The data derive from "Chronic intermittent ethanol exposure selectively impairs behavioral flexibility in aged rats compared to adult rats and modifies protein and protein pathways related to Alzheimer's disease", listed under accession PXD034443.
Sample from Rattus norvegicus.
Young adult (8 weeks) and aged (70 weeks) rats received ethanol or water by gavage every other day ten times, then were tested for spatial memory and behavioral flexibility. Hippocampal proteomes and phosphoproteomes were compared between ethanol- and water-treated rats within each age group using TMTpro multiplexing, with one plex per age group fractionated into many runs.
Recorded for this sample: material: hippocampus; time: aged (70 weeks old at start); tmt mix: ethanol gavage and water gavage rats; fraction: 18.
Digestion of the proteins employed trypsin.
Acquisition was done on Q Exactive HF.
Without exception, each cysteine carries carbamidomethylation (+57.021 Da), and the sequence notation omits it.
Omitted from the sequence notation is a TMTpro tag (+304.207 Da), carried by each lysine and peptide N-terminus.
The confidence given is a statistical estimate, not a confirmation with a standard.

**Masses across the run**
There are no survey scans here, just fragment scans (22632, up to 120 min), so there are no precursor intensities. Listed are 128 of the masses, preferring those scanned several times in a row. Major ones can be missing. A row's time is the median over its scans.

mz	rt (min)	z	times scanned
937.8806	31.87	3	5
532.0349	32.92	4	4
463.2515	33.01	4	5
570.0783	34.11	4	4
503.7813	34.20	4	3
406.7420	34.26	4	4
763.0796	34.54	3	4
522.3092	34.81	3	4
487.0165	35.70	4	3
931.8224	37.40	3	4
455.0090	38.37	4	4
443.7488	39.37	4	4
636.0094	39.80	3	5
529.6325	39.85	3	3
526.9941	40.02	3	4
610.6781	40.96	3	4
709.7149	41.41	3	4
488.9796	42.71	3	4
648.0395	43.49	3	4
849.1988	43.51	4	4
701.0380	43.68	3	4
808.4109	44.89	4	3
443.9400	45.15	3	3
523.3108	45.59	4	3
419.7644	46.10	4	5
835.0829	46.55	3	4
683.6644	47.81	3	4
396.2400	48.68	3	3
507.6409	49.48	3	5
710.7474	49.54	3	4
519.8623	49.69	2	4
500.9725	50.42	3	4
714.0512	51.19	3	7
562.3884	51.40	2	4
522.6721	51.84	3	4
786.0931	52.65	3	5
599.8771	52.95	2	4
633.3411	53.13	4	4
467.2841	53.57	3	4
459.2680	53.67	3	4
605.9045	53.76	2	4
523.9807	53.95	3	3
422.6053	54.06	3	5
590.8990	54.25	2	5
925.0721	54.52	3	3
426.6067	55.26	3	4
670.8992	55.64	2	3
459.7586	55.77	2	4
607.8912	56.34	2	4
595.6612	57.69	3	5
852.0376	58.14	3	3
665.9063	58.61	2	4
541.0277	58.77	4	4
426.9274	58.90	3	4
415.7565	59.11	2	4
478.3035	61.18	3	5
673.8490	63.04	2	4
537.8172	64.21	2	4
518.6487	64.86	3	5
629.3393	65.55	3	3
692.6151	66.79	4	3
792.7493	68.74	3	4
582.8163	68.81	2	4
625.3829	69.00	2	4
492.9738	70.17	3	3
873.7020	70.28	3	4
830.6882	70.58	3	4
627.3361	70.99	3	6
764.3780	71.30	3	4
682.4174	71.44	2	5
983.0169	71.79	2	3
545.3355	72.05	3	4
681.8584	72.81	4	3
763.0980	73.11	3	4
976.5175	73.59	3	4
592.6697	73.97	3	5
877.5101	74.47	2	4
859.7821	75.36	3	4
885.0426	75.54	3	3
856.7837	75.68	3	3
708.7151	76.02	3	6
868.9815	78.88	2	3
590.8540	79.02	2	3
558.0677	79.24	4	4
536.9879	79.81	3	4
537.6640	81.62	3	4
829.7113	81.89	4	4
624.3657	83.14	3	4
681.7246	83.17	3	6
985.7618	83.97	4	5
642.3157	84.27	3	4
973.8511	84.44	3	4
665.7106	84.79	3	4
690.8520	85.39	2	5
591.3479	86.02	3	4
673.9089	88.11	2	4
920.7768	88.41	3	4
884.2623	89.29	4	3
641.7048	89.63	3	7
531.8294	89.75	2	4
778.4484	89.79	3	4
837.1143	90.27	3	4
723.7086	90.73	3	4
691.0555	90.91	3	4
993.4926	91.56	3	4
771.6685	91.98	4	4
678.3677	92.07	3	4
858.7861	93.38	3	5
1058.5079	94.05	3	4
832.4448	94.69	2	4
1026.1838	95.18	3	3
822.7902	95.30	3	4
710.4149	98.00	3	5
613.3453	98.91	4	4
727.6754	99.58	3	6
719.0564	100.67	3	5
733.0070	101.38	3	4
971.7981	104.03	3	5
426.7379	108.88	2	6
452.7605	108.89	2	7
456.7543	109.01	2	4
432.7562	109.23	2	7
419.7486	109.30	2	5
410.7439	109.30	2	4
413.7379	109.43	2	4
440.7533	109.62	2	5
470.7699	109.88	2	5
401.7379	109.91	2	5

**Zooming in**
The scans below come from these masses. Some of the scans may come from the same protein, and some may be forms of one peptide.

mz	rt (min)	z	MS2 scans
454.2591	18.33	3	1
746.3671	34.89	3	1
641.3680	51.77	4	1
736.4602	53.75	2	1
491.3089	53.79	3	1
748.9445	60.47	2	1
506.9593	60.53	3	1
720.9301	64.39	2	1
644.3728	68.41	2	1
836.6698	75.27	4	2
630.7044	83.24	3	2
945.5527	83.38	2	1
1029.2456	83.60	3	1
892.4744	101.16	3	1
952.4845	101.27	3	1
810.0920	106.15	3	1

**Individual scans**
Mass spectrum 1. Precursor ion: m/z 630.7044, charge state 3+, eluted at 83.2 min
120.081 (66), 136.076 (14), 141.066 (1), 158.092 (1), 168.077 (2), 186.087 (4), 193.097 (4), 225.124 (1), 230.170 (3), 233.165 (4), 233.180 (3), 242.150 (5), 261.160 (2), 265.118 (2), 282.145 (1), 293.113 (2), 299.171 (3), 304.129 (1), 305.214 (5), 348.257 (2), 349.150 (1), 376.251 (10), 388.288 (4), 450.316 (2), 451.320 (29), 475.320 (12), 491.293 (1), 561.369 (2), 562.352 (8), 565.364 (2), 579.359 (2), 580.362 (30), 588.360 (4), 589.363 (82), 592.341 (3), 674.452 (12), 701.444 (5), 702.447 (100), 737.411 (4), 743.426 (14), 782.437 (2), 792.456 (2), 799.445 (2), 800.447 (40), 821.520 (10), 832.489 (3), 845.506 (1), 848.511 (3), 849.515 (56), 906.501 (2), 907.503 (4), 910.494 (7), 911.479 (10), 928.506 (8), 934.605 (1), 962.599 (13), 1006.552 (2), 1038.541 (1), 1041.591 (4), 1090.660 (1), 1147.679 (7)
Candidates:
* AVNLFLQGYEK | 0.99
Annotated peaks:
* 451.320 = y1
* 580.362 = y2
* 743.426 = y3
* 800.447 = y4
* 928.506 = y5
* 1041.591 = y6
* 376.251 = b1
* 475.320 = b2
* 589.363 = b3
* 702.447 = b4
* 849.515 = b5
* 962.599 = b6
* 1090.660 = b7
* 1147.679 = b8
* 562.352 = y2-H2O
* 782.437 = y4-H2O
* 910.494 = y5-H2O
* 911.479 = y5-NH3
* 832.489 = b5-NH3
* 348.257 = a1
* 561.369 = a3
* 674.452 = a4
* 821.520 = a5
* 934.605 = a6
* 158.092 = int QG-CO
* 186.087 = int QG
* 233.165 = int LF-CO
* 242.150 = int LQ
* 261.160 = int LF
* 265.118 = int YE-CO
* 293.113 = int YE
* 299.171 = int LQG
* 349.150 = int QGY
* 120.081 = F immonium
* 136.076 = Y immonium
* 305.214 = whole tag

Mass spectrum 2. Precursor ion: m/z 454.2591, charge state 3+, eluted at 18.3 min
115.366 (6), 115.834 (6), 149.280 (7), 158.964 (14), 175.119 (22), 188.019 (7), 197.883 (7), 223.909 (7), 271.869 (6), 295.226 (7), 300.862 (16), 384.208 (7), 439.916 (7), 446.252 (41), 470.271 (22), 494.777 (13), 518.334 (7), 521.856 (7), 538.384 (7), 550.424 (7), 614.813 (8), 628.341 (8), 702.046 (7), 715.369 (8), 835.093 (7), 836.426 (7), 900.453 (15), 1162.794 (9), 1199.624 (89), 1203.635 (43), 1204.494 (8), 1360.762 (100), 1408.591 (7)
Candidates:
* RGQSSAPPTR | 0.99
Annotated peaks:
* 175.119 = y1
* 470.271 = y4
* 628.341 = y6
* 715.369 = y7
* 900.453 = y9
* 518.334 = b2
* 446.252 = b6++
* 494.777 = b7++
* 1360.762 = parent

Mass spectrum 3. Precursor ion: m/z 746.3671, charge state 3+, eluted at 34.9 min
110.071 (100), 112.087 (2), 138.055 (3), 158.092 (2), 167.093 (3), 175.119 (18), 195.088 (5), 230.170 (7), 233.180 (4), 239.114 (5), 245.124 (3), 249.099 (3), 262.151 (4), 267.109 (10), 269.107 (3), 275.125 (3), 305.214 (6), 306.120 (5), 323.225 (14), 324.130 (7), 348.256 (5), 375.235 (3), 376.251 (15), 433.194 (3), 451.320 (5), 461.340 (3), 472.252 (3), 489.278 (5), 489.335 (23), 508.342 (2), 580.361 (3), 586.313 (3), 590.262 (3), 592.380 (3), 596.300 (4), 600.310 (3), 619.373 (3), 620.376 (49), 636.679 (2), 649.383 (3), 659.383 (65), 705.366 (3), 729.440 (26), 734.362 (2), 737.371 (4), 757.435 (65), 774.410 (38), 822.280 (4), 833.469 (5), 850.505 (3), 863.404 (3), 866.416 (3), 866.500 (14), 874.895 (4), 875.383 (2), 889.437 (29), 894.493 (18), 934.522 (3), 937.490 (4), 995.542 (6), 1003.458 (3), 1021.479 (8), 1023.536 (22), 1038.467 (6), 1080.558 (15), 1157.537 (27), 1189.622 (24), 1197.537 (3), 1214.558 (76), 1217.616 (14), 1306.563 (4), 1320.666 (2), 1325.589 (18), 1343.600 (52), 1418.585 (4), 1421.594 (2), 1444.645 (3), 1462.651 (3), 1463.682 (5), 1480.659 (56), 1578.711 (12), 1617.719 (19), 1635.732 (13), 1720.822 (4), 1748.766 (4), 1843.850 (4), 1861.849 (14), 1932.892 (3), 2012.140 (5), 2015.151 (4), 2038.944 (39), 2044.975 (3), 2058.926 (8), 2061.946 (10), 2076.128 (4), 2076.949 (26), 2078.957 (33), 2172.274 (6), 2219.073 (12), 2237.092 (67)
Candidates:
* AIMHHEGHMDDGLNLSR | 0.99
Annotated peaks:
* 175.119 = y1
* 262.151 = y2
* 375.235 = y3
* 489.278 = y4
* 659.383 = y6
* 774.410 = y7
* 889.437 = y8
* 1157.537 = y10
* 1214.558 = y11
* 1343.600 = y12
* 1480.659 = y13
* 1617.719 = y14
* 1748.766 = y15
* 1861.849 = y16
* 376.251 = b1
* 489.335 = b2
* 620.376 = b3
* 757.435 = b4
* 894.493 = b5
* 1023.536 = b6
* 1080.558 = b7
* 1217.616 = b8
* 1463.682 = b10
* 1578.711 = b11
* 1635.732 = b12
* 158.092 = y1-NH3
* 245.124 = y2-NH3
* 472.252 = y4-NH3
* 1003.458 = y9-NH3
* 1197.537 = y11-NH3
* 1325.589 = y12-H2O
* 1462.651 = y13-H2O
* 600.310 = b8-H2O++
* 2044.975 = b16-H2O
* 348.256 = a1
* 461.340 = a2
* 592.380 = a3
* 729.440 = a4
* 866.500 = a5
* 995.542 = a6
* 1189.622 = a8
* 2237.092 = parent
* 167.093 = int GH-CO
* 195.088 = int GH
* 239.114 = int HE-CO
* 249.099 = int HE-H2O
* 267.109 = int HE
* 269.107 = int MH
* 275.125 = int HH
* 306.120 = int HEG-H2O
* 324.130 = int HEG
* 110.071 = H immonium
* 112.087 = R-NH3 immonium
* 305.214 = whole tag

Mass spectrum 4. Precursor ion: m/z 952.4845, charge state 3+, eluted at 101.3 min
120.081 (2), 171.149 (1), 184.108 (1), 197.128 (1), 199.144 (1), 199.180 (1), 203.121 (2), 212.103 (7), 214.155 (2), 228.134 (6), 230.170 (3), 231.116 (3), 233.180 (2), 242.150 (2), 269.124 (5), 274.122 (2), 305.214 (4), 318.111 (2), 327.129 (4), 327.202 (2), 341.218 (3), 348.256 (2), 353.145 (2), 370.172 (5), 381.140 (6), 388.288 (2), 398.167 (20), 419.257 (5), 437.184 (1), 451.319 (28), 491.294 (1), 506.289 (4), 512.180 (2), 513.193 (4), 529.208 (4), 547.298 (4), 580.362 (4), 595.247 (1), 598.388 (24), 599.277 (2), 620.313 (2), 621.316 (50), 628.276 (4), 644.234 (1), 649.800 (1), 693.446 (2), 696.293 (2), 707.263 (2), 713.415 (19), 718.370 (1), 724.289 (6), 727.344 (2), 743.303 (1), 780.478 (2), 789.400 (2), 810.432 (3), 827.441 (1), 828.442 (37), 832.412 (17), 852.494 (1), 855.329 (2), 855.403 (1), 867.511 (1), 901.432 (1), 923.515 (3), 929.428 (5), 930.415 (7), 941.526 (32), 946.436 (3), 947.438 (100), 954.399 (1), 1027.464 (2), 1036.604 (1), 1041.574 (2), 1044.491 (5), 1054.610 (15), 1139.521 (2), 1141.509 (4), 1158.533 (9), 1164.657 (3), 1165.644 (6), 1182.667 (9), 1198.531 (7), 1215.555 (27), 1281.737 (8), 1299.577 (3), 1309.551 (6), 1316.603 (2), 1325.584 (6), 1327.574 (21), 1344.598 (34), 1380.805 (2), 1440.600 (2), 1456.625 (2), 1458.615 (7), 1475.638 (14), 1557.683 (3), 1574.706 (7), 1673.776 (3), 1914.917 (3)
Candidates:
* NSDPNDPNGEMVVQLLDDFK | 0.99
Annotated peaks:
* 451.319 = y1
* 598.388 = y2
* 713.415 = y3
* 828.442 = y4
* 941.526 = y5
* 1054.610 = y6
* 1182.667 = y7
* 1281.737 = y8
* 1380.805 = y9
* 419.257 = b1
* 506.289 = b2
* 621.316 = b3
* 718.370 = b4
* 832.412 = b5
* 947.438 = b6
* 1044.491 = b7
* 1158.533 = b8
* 1215.555 = b9
* 1344.598 = b10
* 1475.638 = b11
* 1574.706 = b12
* 1673.776 = b13
* 1914.917 = b15
* 810.432 = y4-H2O
* 923.515 = y5-H2O
* 1036.604 = y6-H2O
* 1164.657 = y7-H2O
* 1165.644 = y7-NH3
* 929.428 = b6-H2O
* 930.415 = b6-NH3
* 1027.464 = b7-NH3
* 1141.509 = b8-NH3
* 1198.531 = b9-NH3
* 1327.574 = b10-NH3
* 1458.615 = b11-NH3
* 1557.683 = b12-NH3
* 1316.603 = a10
* 171.149 = int VV-CO
* 184.108 = int PN-CO
* 199.144 = int VV
* 203.121 = int MV-CO
* 212.103 = int PN
* 214.155 = int QL-CO
* 228.134 = int VQ
* 231.116 = int MV
* 242.150 = int QL
* 269.124 = int PNG
* 318.111 = int GEM
* 327.129 = int DPN
* 327.202 = int VVQ
* 341.218 = int VQL
* 398.167 = int PNGE
* 529.208 = int PNGEM
* 595.247 = int PNDPNG
* 628.276 = int PNGEMV
* 120.081 = F immonium
* 305.214 = whole tag

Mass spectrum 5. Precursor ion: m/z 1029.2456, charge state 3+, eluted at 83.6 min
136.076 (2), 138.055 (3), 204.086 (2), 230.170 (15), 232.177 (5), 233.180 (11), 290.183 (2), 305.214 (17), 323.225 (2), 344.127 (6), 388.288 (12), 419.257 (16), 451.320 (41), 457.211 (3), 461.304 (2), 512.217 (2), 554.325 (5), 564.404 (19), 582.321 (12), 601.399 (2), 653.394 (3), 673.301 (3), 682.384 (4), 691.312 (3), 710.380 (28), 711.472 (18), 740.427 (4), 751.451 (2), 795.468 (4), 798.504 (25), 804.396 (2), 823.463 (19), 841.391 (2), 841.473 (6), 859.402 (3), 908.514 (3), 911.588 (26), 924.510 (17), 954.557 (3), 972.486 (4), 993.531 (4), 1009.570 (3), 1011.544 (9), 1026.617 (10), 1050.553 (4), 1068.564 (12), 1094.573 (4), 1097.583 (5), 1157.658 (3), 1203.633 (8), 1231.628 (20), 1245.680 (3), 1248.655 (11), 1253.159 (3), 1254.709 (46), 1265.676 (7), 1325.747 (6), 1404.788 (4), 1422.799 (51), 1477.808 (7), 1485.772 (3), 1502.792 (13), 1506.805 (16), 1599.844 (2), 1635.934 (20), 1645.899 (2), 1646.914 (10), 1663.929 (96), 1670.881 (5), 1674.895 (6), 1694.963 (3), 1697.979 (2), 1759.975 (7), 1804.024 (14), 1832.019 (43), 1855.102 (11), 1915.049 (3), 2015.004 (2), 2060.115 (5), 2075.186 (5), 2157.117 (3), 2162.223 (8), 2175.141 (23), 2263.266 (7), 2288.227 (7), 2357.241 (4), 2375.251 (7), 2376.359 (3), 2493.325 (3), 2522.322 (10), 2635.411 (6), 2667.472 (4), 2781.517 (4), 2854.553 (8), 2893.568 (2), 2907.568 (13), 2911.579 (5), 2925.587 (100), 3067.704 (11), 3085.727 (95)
Candidates:
* NYQLTSGYKPAPMDLSFIK | 0.99
Annotated peaks:
* 451.320 = y1
* 564.404 = y2
* 711.472 = y3
* 798.504 = y4
* 911.588 = y5
* 1026.617 = y6
* 1157.658 = y7
* 1254.709 = y8
* 1325.747 = y9
* 1422.799 = y10
* 1855.102 = y11
* 2075.186 = y13
* 2162.223 = y14
* 2263.266 = y15
* 2376.359 = y16
* 2667.472 = y18
* 419.257 = b1
* 582.321 = b2
* 710.380 = b3
* 823.463 = b4
* 924.510 = b5
* 1011.544 = b6
* 1068.564 = b7
* 1231.628 = b8
* 1663.929 = b9
* 1832.019 = b11
* 2060.115 = b13
* 2175.141 = b14
* 2288.227 = b15
* 2375.251 = b16
* 2522.322 = b17
* 2635.411 = b18
* 1404.788 = y10-H2O
* 993.531 = b6-H2O
* 1050.553 = b7-H2O
* 1646.914 = b9-NH3
* 2157.117 = b14-H2O
* 2357.241 = b16-H2O
* 1253.159 = b17-NH3++
* 554.325 = a2
* 682.384 = a3
* 795.468 = a4
* 1203.633 = a8
* 1635.934 = a9
* 1804.024 = a11
* 3085.727 = parent
* 344.127 = int PMD
* 457.211 = int PMDL
* 512.217 = int PAPMD
* 601.399 = int KPA
* 653.394 = int GYK
* 691.312 = int PMDLSF
* 740.427 = int SGYK
* 136.076 = Y immonium
* 305.214 = whole tag

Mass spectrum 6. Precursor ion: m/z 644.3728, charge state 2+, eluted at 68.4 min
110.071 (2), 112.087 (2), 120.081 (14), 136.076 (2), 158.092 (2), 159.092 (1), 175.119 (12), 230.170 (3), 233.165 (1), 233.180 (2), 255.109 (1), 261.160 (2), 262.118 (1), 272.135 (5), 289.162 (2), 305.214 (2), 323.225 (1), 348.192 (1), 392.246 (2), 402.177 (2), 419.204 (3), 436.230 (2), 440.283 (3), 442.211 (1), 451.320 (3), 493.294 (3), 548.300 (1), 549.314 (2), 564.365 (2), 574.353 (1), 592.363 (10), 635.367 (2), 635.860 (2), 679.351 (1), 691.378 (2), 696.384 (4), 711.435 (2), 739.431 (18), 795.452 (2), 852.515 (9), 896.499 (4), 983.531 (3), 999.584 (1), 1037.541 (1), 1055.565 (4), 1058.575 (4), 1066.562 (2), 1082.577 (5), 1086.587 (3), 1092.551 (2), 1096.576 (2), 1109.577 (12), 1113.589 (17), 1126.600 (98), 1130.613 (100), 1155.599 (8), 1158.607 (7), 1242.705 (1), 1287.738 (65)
Candidates:
* STVFLFNR | 0.99
Annotated peaks:
* 175.119 = y1
* 289.162 = y2
* 436.230 = y3
* 549.314 = y4
* 696.384 = y5
* 795.452 = y6
* 896.499 = y7
* 392.246 = b1
* 493.294 = b2
* 592.363 = b3
* 739.431 = b4
* 852.515 = b5
* 999.584 = b6
* 158.092 = y1-NH3
* 272.135 = y2-NH3
* 419.204 = y3-NH3
* 679.351 = y5-NH3
* 574.353 = b3-H2O
* 564.365 = a3
* 711.435 = a4
* 635.367 = parent-H2O++
* 635.860 = parent-NH3++
* 1287.738 = parent
* 348.192 = int TVF
* 112.087 = R-NH3 immonium
* 120.081 = F immonium
* 305.214 = whole tag

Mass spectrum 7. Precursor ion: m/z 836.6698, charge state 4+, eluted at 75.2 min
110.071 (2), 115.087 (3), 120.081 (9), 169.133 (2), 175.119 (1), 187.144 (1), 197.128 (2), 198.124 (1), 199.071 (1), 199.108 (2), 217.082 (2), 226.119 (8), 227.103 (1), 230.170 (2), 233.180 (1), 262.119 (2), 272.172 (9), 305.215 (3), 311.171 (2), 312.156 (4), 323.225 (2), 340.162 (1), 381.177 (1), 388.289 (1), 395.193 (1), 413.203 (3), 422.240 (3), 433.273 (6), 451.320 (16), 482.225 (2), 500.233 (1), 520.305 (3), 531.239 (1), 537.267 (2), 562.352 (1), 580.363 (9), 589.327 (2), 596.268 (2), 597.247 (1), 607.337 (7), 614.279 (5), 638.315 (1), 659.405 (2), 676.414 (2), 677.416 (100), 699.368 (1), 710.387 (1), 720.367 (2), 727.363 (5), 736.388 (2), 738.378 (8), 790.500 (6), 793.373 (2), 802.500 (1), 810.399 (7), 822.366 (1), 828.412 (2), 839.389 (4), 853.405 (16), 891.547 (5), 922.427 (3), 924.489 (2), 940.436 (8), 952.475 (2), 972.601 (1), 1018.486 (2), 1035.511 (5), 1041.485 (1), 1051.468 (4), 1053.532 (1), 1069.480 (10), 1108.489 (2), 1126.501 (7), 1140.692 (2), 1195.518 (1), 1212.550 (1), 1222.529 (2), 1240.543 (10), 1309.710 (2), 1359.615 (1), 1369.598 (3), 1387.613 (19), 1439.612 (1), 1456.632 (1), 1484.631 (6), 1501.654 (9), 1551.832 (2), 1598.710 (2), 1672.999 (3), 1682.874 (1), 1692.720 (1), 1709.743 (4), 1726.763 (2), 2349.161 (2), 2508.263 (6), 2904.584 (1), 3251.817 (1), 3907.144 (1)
Candidates:
* QSSMDSEGNFNPQPVDTSNITIPEK | 0.99
Annotated peaks:
* 451.320 = y1
* 580.363 = y2
* 677.416 = y3
* 790.500 = y4
* 891.547 = y5
* 433.273 = b1
* 520.305 = b2
* 607.337 = b3
* 738.378 = b4
* 853.405 = b5
* 940.436 = b6
* 1069.480 = b7
* 1126.501 = b8
* 1240.543 = b9
* 1387.613 = b10
* 1501.654 = b11
* 1598.710 = b12
* 1726.763 = b13
* 562.352 = y2-H2O
* 659.405 = y3-H2O
* 589.327 = b3-H2O
* 720.367 = b4-H2O
* 922.427 = b6-H2O
* 1051.468 = b7-H2O
* 1108.489 = b8-H2O
* 1222.529 = b9-H2O
* 1369.598 = b10-H2O
* 1484.631 = b11-NH3
* 1709.743 = b13-NH3
* 710.387 = a4
* 1041.485 = a7
* 1212.550 = a9
* 1359.615 = a10
* 169.133 = int PV-CO
* 197.128 = int PV
* 198.124 = int PQ-CO
* 199.071 = int SE-H2O
* 199.108 = int PE-CO
* 217.082 = int SE
* 226.119 = int PQ
* 227.103 = int PE
* 262.119 = int NF
* 312.156 = int PVD
* 340.162 = int NPQ
* 413.203 = int PVDT
* 422.240 = int PQPV
* 500.233 = int PVDTS
* 537.267 = int PQPVD
* 614.279 = int PVDTSN
* 638.315 = int PQPVDT
* 120.081 = F immonium
* 305.215 = whole tag

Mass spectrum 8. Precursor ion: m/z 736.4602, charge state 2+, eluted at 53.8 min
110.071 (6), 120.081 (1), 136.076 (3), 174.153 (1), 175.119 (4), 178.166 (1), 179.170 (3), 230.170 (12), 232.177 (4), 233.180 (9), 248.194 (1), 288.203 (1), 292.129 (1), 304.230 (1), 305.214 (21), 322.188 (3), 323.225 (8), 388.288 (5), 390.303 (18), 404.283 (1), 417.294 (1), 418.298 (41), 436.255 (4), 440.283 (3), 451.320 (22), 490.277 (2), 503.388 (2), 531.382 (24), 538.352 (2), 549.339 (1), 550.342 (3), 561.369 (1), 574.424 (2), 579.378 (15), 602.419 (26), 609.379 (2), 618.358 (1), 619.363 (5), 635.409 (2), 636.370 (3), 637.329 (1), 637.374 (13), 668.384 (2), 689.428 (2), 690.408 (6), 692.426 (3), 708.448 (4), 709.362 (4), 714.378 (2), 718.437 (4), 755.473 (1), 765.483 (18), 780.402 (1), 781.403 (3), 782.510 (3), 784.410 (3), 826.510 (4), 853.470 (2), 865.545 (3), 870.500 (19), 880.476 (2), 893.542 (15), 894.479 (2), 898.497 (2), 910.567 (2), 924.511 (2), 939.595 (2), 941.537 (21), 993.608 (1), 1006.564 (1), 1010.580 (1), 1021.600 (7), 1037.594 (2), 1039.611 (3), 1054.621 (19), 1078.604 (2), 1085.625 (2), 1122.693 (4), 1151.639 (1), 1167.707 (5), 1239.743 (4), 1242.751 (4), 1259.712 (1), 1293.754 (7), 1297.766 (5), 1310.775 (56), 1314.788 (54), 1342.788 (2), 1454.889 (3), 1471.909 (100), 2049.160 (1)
Candidates:
* IIAYQQK | 0.99
Annotated peaks:
* 451.320 = y1
* 579.378 = y2
* 870.500 = y4
* 941.537 = y5
* 1054.621 = y6
* 418.298 = b1
* 531.382 = b2
* 602.419 = b3
* 765.483 = b4
* 893.542 = b5
* 1021.600 = b6
* 561.369 = y2-H2O
* 689.428 = y3-H2O
* 690.408 = y3-NH3
* 853.470 = y4-NH3
* 924.511 = y5-NH3
* 1037.594 = y6-NH3
* 390.303 = a1
* 503.388 = a2
* 574.424 = a3
* 865.545 = a5
* 993.608 = a6
* 1471.909 = parent
* 136.076 = Y immonium
* 305.214 = whole tag

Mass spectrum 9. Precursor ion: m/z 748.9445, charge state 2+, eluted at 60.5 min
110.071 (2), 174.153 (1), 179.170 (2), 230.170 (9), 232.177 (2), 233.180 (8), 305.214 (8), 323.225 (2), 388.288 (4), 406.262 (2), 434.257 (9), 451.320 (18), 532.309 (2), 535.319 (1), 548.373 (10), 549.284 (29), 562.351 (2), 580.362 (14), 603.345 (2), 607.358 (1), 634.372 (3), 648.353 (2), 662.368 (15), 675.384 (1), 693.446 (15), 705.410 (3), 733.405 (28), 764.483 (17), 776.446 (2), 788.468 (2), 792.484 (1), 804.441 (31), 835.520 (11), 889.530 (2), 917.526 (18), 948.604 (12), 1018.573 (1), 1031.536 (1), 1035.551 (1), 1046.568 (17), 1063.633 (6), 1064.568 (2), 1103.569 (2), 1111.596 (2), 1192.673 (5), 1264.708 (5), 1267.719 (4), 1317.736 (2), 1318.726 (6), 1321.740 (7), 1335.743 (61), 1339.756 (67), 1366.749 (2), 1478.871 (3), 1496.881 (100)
Candidates:
* EDLAALEK | 0.99
Annotated peaks:
* 451.320 = y1
* 580.362 = y2
* 693.446 = y3
* 764.483 = y4
* 835.520 = y5
* 948.604 = y6
* 1063.633 = y7
* 434.257 = b1
* 549.284 = b2
* 662.368 = b3
* 733.405 = b4
* 804.441 = b5
* 917.526 = b6
* 1046.568 = b7
* 562.351 = y2-H2O
* 406.262 = a1
* 634.372 = a3
* 705.410 = a4
* 776.446 = a5
* 889.530 = a6
* 1018.573 = a7
* 1496.881 = parent
* 305.214 = whole tag

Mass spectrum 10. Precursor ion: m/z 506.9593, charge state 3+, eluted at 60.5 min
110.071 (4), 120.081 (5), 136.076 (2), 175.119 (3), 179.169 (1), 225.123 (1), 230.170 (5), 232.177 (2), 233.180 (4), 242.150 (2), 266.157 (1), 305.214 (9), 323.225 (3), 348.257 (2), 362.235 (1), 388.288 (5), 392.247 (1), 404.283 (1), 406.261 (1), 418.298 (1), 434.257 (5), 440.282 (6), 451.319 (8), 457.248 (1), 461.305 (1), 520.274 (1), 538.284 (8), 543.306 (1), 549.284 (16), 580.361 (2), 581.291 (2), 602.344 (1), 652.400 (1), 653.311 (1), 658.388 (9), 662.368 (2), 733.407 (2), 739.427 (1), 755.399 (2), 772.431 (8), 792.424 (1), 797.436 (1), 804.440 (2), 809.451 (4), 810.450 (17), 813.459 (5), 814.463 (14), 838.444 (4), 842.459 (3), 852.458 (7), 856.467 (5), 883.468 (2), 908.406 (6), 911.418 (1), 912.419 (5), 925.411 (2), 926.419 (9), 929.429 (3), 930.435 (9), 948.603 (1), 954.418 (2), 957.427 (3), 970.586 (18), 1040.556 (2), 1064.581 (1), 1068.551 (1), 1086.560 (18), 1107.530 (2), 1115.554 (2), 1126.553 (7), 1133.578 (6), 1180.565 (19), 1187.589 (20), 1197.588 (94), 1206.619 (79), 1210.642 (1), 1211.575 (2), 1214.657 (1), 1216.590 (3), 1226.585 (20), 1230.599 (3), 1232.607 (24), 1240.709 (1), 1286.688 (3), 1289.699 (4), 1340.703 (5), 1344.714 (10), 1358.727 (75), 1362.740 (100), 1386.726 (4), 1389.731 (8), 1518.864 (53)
Candidates:
* EDLAALEK plus a sodium ion in place of a proton (+21.982 Da), site not determined | 0.40
Annotated peaks:
* 451.319 = y1
* 602.344 = y2
* 970.586 = y6
* 543.306 = y7++
* 434.257 = b1
* 549.284 = b2
* 662.368 = b3
* 733.407 = b4
* 804.440 = b5
* 1068.551 = b7
* 406.261 = a1
* 1040.556 = a7
* 1518.864 = parent
* 305.214 = whole tag

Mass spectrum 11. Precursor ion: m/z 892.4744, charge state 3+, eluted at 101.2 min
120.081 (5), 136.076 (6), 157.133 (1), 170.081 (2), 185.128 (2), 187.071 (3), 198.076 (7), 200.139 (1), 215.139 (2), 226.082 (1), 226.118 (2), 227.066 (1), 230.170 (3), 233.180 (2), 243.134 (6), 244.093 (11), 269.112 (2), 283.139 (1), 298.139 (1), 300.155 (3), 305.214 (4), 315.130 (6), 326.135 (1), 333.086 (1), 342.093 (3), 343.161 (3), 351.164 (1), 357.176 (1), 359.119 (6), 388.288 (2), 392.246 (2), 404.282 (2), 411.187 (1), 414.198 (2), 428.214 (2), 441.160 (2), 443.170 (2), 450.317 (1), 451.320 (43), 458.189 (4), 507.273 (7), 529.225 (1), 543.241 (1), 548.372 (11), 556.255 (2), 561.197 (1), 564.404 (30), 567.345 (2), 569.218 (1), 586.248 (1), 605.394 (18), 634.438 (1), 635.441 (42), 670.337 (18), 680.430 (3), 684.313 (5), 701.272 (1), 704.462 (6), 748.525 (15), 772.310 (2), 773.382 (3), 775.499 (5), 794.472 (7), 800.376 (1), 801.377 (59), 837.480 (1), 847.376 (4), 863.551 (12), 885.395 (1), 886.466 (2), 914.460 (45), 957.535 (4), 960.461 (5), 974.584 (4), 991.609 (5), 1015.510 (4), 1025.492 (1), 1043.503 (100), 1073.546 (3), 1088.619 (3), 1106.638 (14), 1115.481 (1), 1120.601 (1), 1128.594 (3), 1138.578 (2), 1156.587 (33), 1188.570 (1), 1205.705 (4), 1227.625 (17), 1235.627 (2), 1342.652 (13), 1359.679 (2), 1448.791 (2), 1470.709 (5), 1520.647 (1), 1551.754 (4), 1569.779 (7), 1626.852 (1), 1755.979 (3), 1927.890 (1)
Candidates:
* SDYMLEIADQVDQDIALK | 0.99
Annotated peaks:
* 451.320 = y1
* 564.404 = y2
* 635.441 = y3
* 748.525 = y4
* 863.551 = y5
* 991.609 = y6
* 1106.638 = y7
* 1205.705 = y8
* 1448.791 = y10
* 392.246 = b1
* 507.273 = b2
* 670.337 = b3
* 801.377 = b4
* 914.460 = b5
* 1043.503 = b6
* 1156.587 = b7
* 1227.625 = b8
* 1342.652 = b9
* 1470.709 = b10
* 1569.779 = b11
* 1927.890 = b14
* 974.584 = y6-NH3
* 1088.619 = y7-H2O
* 1025.492 = b6-H2O
* 1138.578 = b7-H2O
* 1551.754 = b11-H2O
* 773.382 = a4
* 1015.510 = a6
* 1128.594 = a7
* 886.466 = parent-H2O+++
* 157.133 = int IA-CO
* 185.128 = int IA
* 187.071 = int AD
* 215.139 = int LE-CO
* 243.134 = int LE
* 244.093 = int DQ
* 300.155 = int IAD
* 315.130 = int ADQ
* 343.161 = int DQV
* 357.176 = int QDI
* 359.119 = int DQD
* 414.198 = int ADQV
* 428.214 = int IADQ
* 458.189 = int DQVD
* 136.076 = Y immonium
* 305.214 = whole tag

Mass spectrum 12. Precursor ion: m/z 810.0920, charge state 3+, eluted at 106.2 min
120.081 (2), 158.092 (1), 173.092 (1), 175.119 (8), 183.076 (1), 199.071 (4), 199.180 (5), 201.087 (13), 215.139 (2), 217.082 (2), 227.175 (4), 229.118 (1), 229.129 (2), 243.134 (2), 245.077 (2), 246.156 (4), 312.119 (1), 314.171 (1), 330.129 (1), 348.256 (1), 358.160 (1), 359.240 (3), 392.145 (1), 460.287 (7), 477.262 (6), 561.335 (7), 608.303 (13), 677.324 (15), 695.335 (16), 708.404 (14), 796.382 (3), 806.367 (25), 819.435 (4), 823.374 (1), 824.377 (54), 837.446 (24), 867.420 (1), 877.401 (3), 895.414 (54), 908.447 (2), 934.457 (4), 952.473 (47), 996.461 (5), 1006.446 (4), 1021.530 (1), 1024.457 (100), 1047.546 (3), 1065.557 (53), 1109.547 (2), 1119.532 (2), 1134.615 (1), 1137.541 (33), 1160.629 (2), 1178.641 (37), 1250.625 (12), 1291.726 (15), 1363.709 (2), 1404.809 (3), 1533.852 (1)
Candidates:
* GDMSEAELLILDEFTTLAR | 0.99
Annotated peaks:
* 175.119 = y1
* 246.156 = y2
* 359.240 = y3
* 460.287 = y4
* 561.335 = y5
* 708.404 = y6
* 837.446 = y7
* 952.473 = y8
* 1065.557 = y9
* 1178.641 = y10
* 1291.726 = y11
* 1404.809 = y12
* 1533.852 = y13
* 477.262 = b2
* 608.303 = b3
* 695.335 = b4
* 824.377 = b5
* 895.414 = b6
* 1024.457 = b7
* 1137.541 = b8
* 1250.625 = b9
* 1363.709 = b10
* 158.092 = y1-NH3
* 229.129 = y2-NH3
* 819.435 = y7-H2O
* 934.457 = y8-H2O
* 1047.546 = y9-H2O
* 1160.629 = y10-H2O
* 677.324 = b4-H2O
* 806.367 = b5-H2O
* 877.401 = b6-H2O
* 1006.446 = b7-H2O
* 1119.532 = b8-H2O
* 796.382 = a5
* 867.420 = a6
* 996.461 = a7
* 1109.547 = a8
* 173.092 = int EA-CO
* 183.076 = int EA-H2O
* 199.071 = int SE-H2O
* 199.180 = int LL-CO
* 201.087 = int EA
* 215.139 = int TL
* 217.082 = int SE
* 227.175 = int LL
* 229.118 = int LD
* 243.134 = int EL
* 245.077 = int DE
* 312.119 = int EAE-H2O
* 314.171 = int AEL
* 330.129 = int EAE
* 358.160 = int LDE
* 392.145 = int DEF
* 120.081 = F immonium

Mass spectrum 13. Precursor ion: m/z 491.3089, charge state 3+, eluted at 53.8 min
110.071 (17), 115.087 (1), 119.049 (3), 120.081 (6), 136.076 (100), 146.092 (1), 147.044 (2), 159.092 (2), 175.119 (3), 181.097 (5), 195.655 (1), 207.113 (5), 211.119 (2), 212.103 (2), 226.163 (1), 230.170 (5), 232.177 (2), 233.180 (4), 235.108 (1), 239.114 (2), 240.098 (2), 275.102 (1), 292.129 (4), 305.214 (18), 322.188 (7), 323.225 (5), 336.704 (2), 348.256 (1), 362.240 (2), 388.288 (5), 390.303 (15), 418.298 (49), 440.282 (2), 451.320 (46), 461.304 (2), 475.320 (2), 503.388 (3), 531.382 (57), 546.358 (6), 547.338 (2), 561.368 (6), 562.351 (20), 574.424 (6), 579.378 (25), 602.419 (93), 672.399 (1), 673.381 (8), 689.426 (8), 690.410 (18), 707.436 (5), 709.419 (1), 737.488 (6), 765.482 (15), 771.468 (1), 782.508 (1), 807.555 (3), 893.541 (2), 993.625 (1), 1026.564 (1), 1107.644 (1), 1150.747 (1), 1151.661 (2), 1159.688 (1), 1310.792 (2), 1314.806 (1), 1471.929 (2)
The same neutral mass as scan 8, at another charge and at about the same time. Shared peaks include scan 8's b1, b2, b3, b4, b5, y1 and y2.
Candidates:
* IIAYQQK | 0.98
Annotated peaks:
* 451.320 = y1
* 226.163 = y1++
* 579.378 = y2
* 707.436 = y3
* 418.298 = b1
* 531.382 = b2
* 602.419 = b3
* 765.482 = b4
* 893.541 = b5
* 561.368 = y2-H2O
* 562.351 = y2-NH3
* 689.426 = y3-H2O
* 690.410 = y3-NH3
* 390.303 = a1
* 503.388 = a2
* 574.424 = a3
* 737.488 = a4
* 207.113 = int AY-CO
* 235.108 = int AY
* 292.129 = int YQ
* 136.076 = Y immonium
* 305.214 = whole tag

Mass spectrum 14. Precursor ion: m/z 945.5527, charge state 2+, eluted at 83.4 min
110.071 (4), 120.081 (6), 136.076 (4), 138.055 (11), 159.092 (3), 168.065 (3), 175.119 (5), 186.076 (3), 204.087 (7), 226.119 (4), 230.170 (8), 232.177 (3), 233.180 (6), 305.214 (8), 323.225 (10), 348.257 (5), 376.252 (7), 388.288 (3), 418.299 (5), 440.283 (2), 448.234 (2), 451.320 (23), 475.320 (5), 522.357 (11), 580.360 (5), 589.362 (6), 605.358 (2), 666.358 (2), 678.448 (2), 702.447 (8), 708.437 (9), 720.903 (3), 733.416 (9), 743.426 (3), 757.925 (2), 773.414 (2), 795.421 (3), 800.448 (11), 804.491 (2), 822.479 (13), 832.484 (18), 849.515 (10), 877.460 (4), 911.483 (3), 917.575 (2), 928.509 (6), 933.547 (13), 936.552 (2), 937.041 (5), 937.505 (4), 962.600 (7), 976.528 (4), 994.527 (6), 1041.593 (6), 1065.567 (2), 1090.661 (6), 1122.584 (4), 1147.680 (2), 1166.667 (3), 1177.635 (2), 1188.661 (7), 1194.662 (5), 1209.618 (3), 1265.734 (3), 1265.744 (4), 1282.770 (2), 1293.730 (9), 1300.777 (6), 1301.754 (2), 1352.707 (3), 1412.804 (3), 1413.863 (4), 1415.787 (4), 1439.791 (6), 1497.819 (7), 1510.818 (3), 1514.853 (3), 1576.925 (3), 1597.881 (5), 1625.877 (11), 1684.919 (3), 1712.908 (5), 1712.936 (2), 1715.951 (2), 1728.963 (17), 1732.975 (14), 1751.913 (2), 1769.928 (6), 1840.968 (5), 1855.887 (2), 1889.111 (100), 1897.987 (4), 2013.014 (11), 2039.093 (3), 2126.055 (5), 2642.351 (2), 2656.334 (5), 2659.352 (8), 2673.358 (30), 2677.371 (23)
Same neutral mass as scan 1, in a different charge state and at about the same time. Shared peaks include that scan's b7, b8, y1, y2, y3, y4, y5 and y6.
Candidates:
* AVNLFLQGYEK | 0.99
Annotated peaks:
* 451.320 = y1
* 580.360 = y2
* 743.426 = y3
* 800.448 = y4
* 928.509 = y5
* 1041.593 = y6
* 1188.661 = y7
* 1301.754 = y8
* 1415.787 = y9
* 1514.853 = y10
* 757.925 = y10++
* 376.252 = b1
* 475.320 = b2
* 589.362 = b3
* 702.447 = b4
* 849.515 = b5
* 962.600 = b6
* 1090.661 = b7
* 1147.680 = b8
* 1439.791 = b10
* 911.483 = y5-NH3
* 1497.819 = y10-NH3
* 832.484 = b5-NH3
* 348.257 = a1
* 936.552 = parent-H2O++
* 937.041 = parent-NH3++
* 120.081 = F immonium
* 136.076 = Y immonium
* 305.214 = whole tag

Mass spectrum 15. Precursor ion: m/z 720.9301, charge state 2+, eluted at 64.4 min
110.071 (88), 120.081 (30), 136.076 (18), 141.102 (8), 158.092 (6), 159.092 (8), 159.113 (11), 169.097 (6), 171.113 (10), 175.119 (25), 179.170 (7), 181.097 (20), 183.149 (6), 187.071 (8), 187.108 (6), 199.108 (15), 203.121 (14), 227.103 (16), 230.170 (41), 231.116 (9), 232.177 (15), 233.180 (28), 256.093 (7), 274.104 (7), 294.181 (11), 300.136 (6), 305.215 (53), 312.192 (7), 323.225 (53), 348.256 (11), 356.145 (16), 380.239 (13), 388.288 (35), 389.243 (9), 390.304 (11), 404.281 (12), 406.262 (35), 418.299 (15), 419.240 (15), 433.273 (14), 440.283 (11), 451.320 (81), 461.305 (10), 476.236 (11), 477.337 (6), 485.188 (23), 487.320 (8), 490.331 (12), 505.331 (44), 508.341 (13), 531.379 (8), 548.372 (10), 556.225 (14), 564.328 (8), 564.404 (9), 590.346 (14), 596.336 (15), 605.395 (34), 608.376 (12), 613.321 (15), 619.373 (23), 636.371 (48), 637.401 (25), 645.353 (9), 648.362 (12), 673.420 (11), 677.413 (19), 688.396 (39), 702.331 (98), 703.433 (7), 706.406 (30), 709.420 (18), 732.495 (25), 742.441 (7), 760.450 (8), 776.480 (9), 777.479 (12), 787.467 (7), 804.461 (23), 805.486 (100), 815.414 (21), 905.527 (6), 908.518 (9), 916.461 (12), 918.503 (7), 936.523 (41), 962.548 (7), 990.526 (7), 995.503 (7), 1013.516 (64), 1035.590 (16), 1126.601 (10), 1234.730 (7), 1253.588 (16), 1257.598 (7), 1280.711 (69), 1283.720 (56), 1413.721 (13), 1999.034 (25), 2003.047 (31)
Candidates:
* TVMPAWK | 0.90
Annotated peaks:
* 451.320 = y1
* 637.401 = y2
* 805.486 = y4
* 936.523 = y5
* 1035.590 = y6
* 406.262 = b1
* 505.331 = b2
* 636.371 = b3
* 804.461 = b5
* 487.320 = b2-H2O
* 477.337 = a2
* 608.376 = a3
* 300.136 = int MPA
* 159.092 = W immonium
* 305.215 = whole tag

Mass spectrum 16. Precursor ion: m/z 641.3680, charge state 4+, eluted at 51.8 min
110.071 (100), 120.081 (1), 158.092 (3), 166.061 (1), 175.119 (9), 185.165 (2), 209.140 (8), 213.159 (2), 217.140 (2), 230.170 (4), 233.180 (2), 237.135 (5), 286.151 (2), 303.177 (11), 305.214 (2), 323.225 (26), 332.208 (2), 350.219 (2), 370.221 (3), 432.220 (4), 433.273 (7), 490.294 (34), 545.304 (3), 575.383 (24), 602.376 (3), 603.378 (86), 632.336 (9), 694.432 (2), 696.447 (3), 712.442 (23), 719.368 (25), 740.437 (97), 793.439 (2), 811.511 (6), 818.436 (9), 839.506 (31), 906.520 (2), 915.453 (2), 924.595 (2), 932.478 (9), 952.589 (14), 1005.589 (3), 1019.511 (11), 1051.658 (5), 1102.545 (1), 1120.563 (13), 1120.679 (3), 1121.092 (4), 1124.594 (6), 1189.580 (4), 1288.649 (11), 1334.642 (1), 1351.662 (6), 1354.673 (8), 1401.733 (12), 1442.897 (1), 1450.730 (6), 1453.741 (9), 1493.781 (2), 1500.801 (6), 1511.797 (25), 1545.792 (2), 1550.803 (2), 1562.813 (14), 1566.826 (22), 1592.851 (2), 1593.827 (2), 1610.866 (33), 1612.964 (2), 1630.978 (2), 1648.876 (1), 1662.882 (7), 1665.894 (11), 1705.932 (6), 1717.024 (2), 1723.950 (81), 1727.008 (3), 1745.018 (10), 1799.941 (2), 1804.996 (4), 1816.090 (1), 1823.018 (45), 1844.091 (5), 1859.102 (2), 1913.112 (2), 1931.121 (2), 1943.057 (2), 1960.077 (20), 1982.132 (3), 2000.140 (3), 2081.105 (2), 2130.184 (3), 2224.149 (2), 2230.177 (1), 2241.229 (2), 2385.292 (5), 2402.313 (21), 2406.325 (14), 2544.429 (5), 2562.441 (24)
Candidates: unidentified

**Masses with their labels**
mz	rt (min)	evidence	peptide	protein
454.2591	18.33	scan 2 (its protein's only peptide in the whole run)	RGQSSAPPTR	Map6d1 (rests on one peptide)
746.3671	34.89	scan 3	AIMHHEGHMDDGLNLSR	Ryr2
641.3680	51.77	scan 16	unlabelled	-
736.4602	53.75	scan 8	IIAYQQK	Ryr2
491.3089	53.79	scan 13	IIAYQQK	Ryr2
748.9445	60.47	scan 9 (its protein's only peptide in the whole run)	EDLAALEK	Tuba3a (or a close relative) (rests on one peptide)
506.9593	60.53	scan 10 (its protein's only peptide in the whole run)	EDLAALEK with a sodium ion in place of a proton (+21.982 Da) (unlocalised) (only a guess)	Tuba3a (or a close relative), if the peptide is right (rests on one peptide)
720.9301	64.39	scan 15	TVMPAWK	Tprn
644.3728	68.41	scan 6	STVFLFNR	Ryr2
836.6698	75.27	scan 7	QSSMDSEGNFNPQPVDTSNITIPEK	Ryr2
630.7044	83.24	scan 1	AVNLFLQGYEK	Ryr2
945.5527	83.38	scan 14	AVNLFLQGYEK	Ryr2
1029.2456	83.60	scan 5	NYQLTSGYKPAPMDLSFIK	Ryr2
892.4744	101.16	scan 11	SDYMLEIADQVDQDIALK	Ptk2
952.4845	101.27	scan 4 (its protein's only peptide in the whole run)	NSDPNDPNGEMVVQLLDDFK	Srpk1 (rests on one peptide)
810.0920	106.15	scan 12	GDMSEAELLILDEFTTLAR	Ryr2

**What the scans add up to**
- Scans 1, 3, 5, 6, 7, 8, 12, 13 and 14: 7 peptides of Ryanodine receptor 2 (Ryr2, B0LPN4). These scans cover residues 384-400, 414-421, 962-980, 2684-2708, 3338-3356, 3596-3606 and 4471-4477 of its 4955 residues.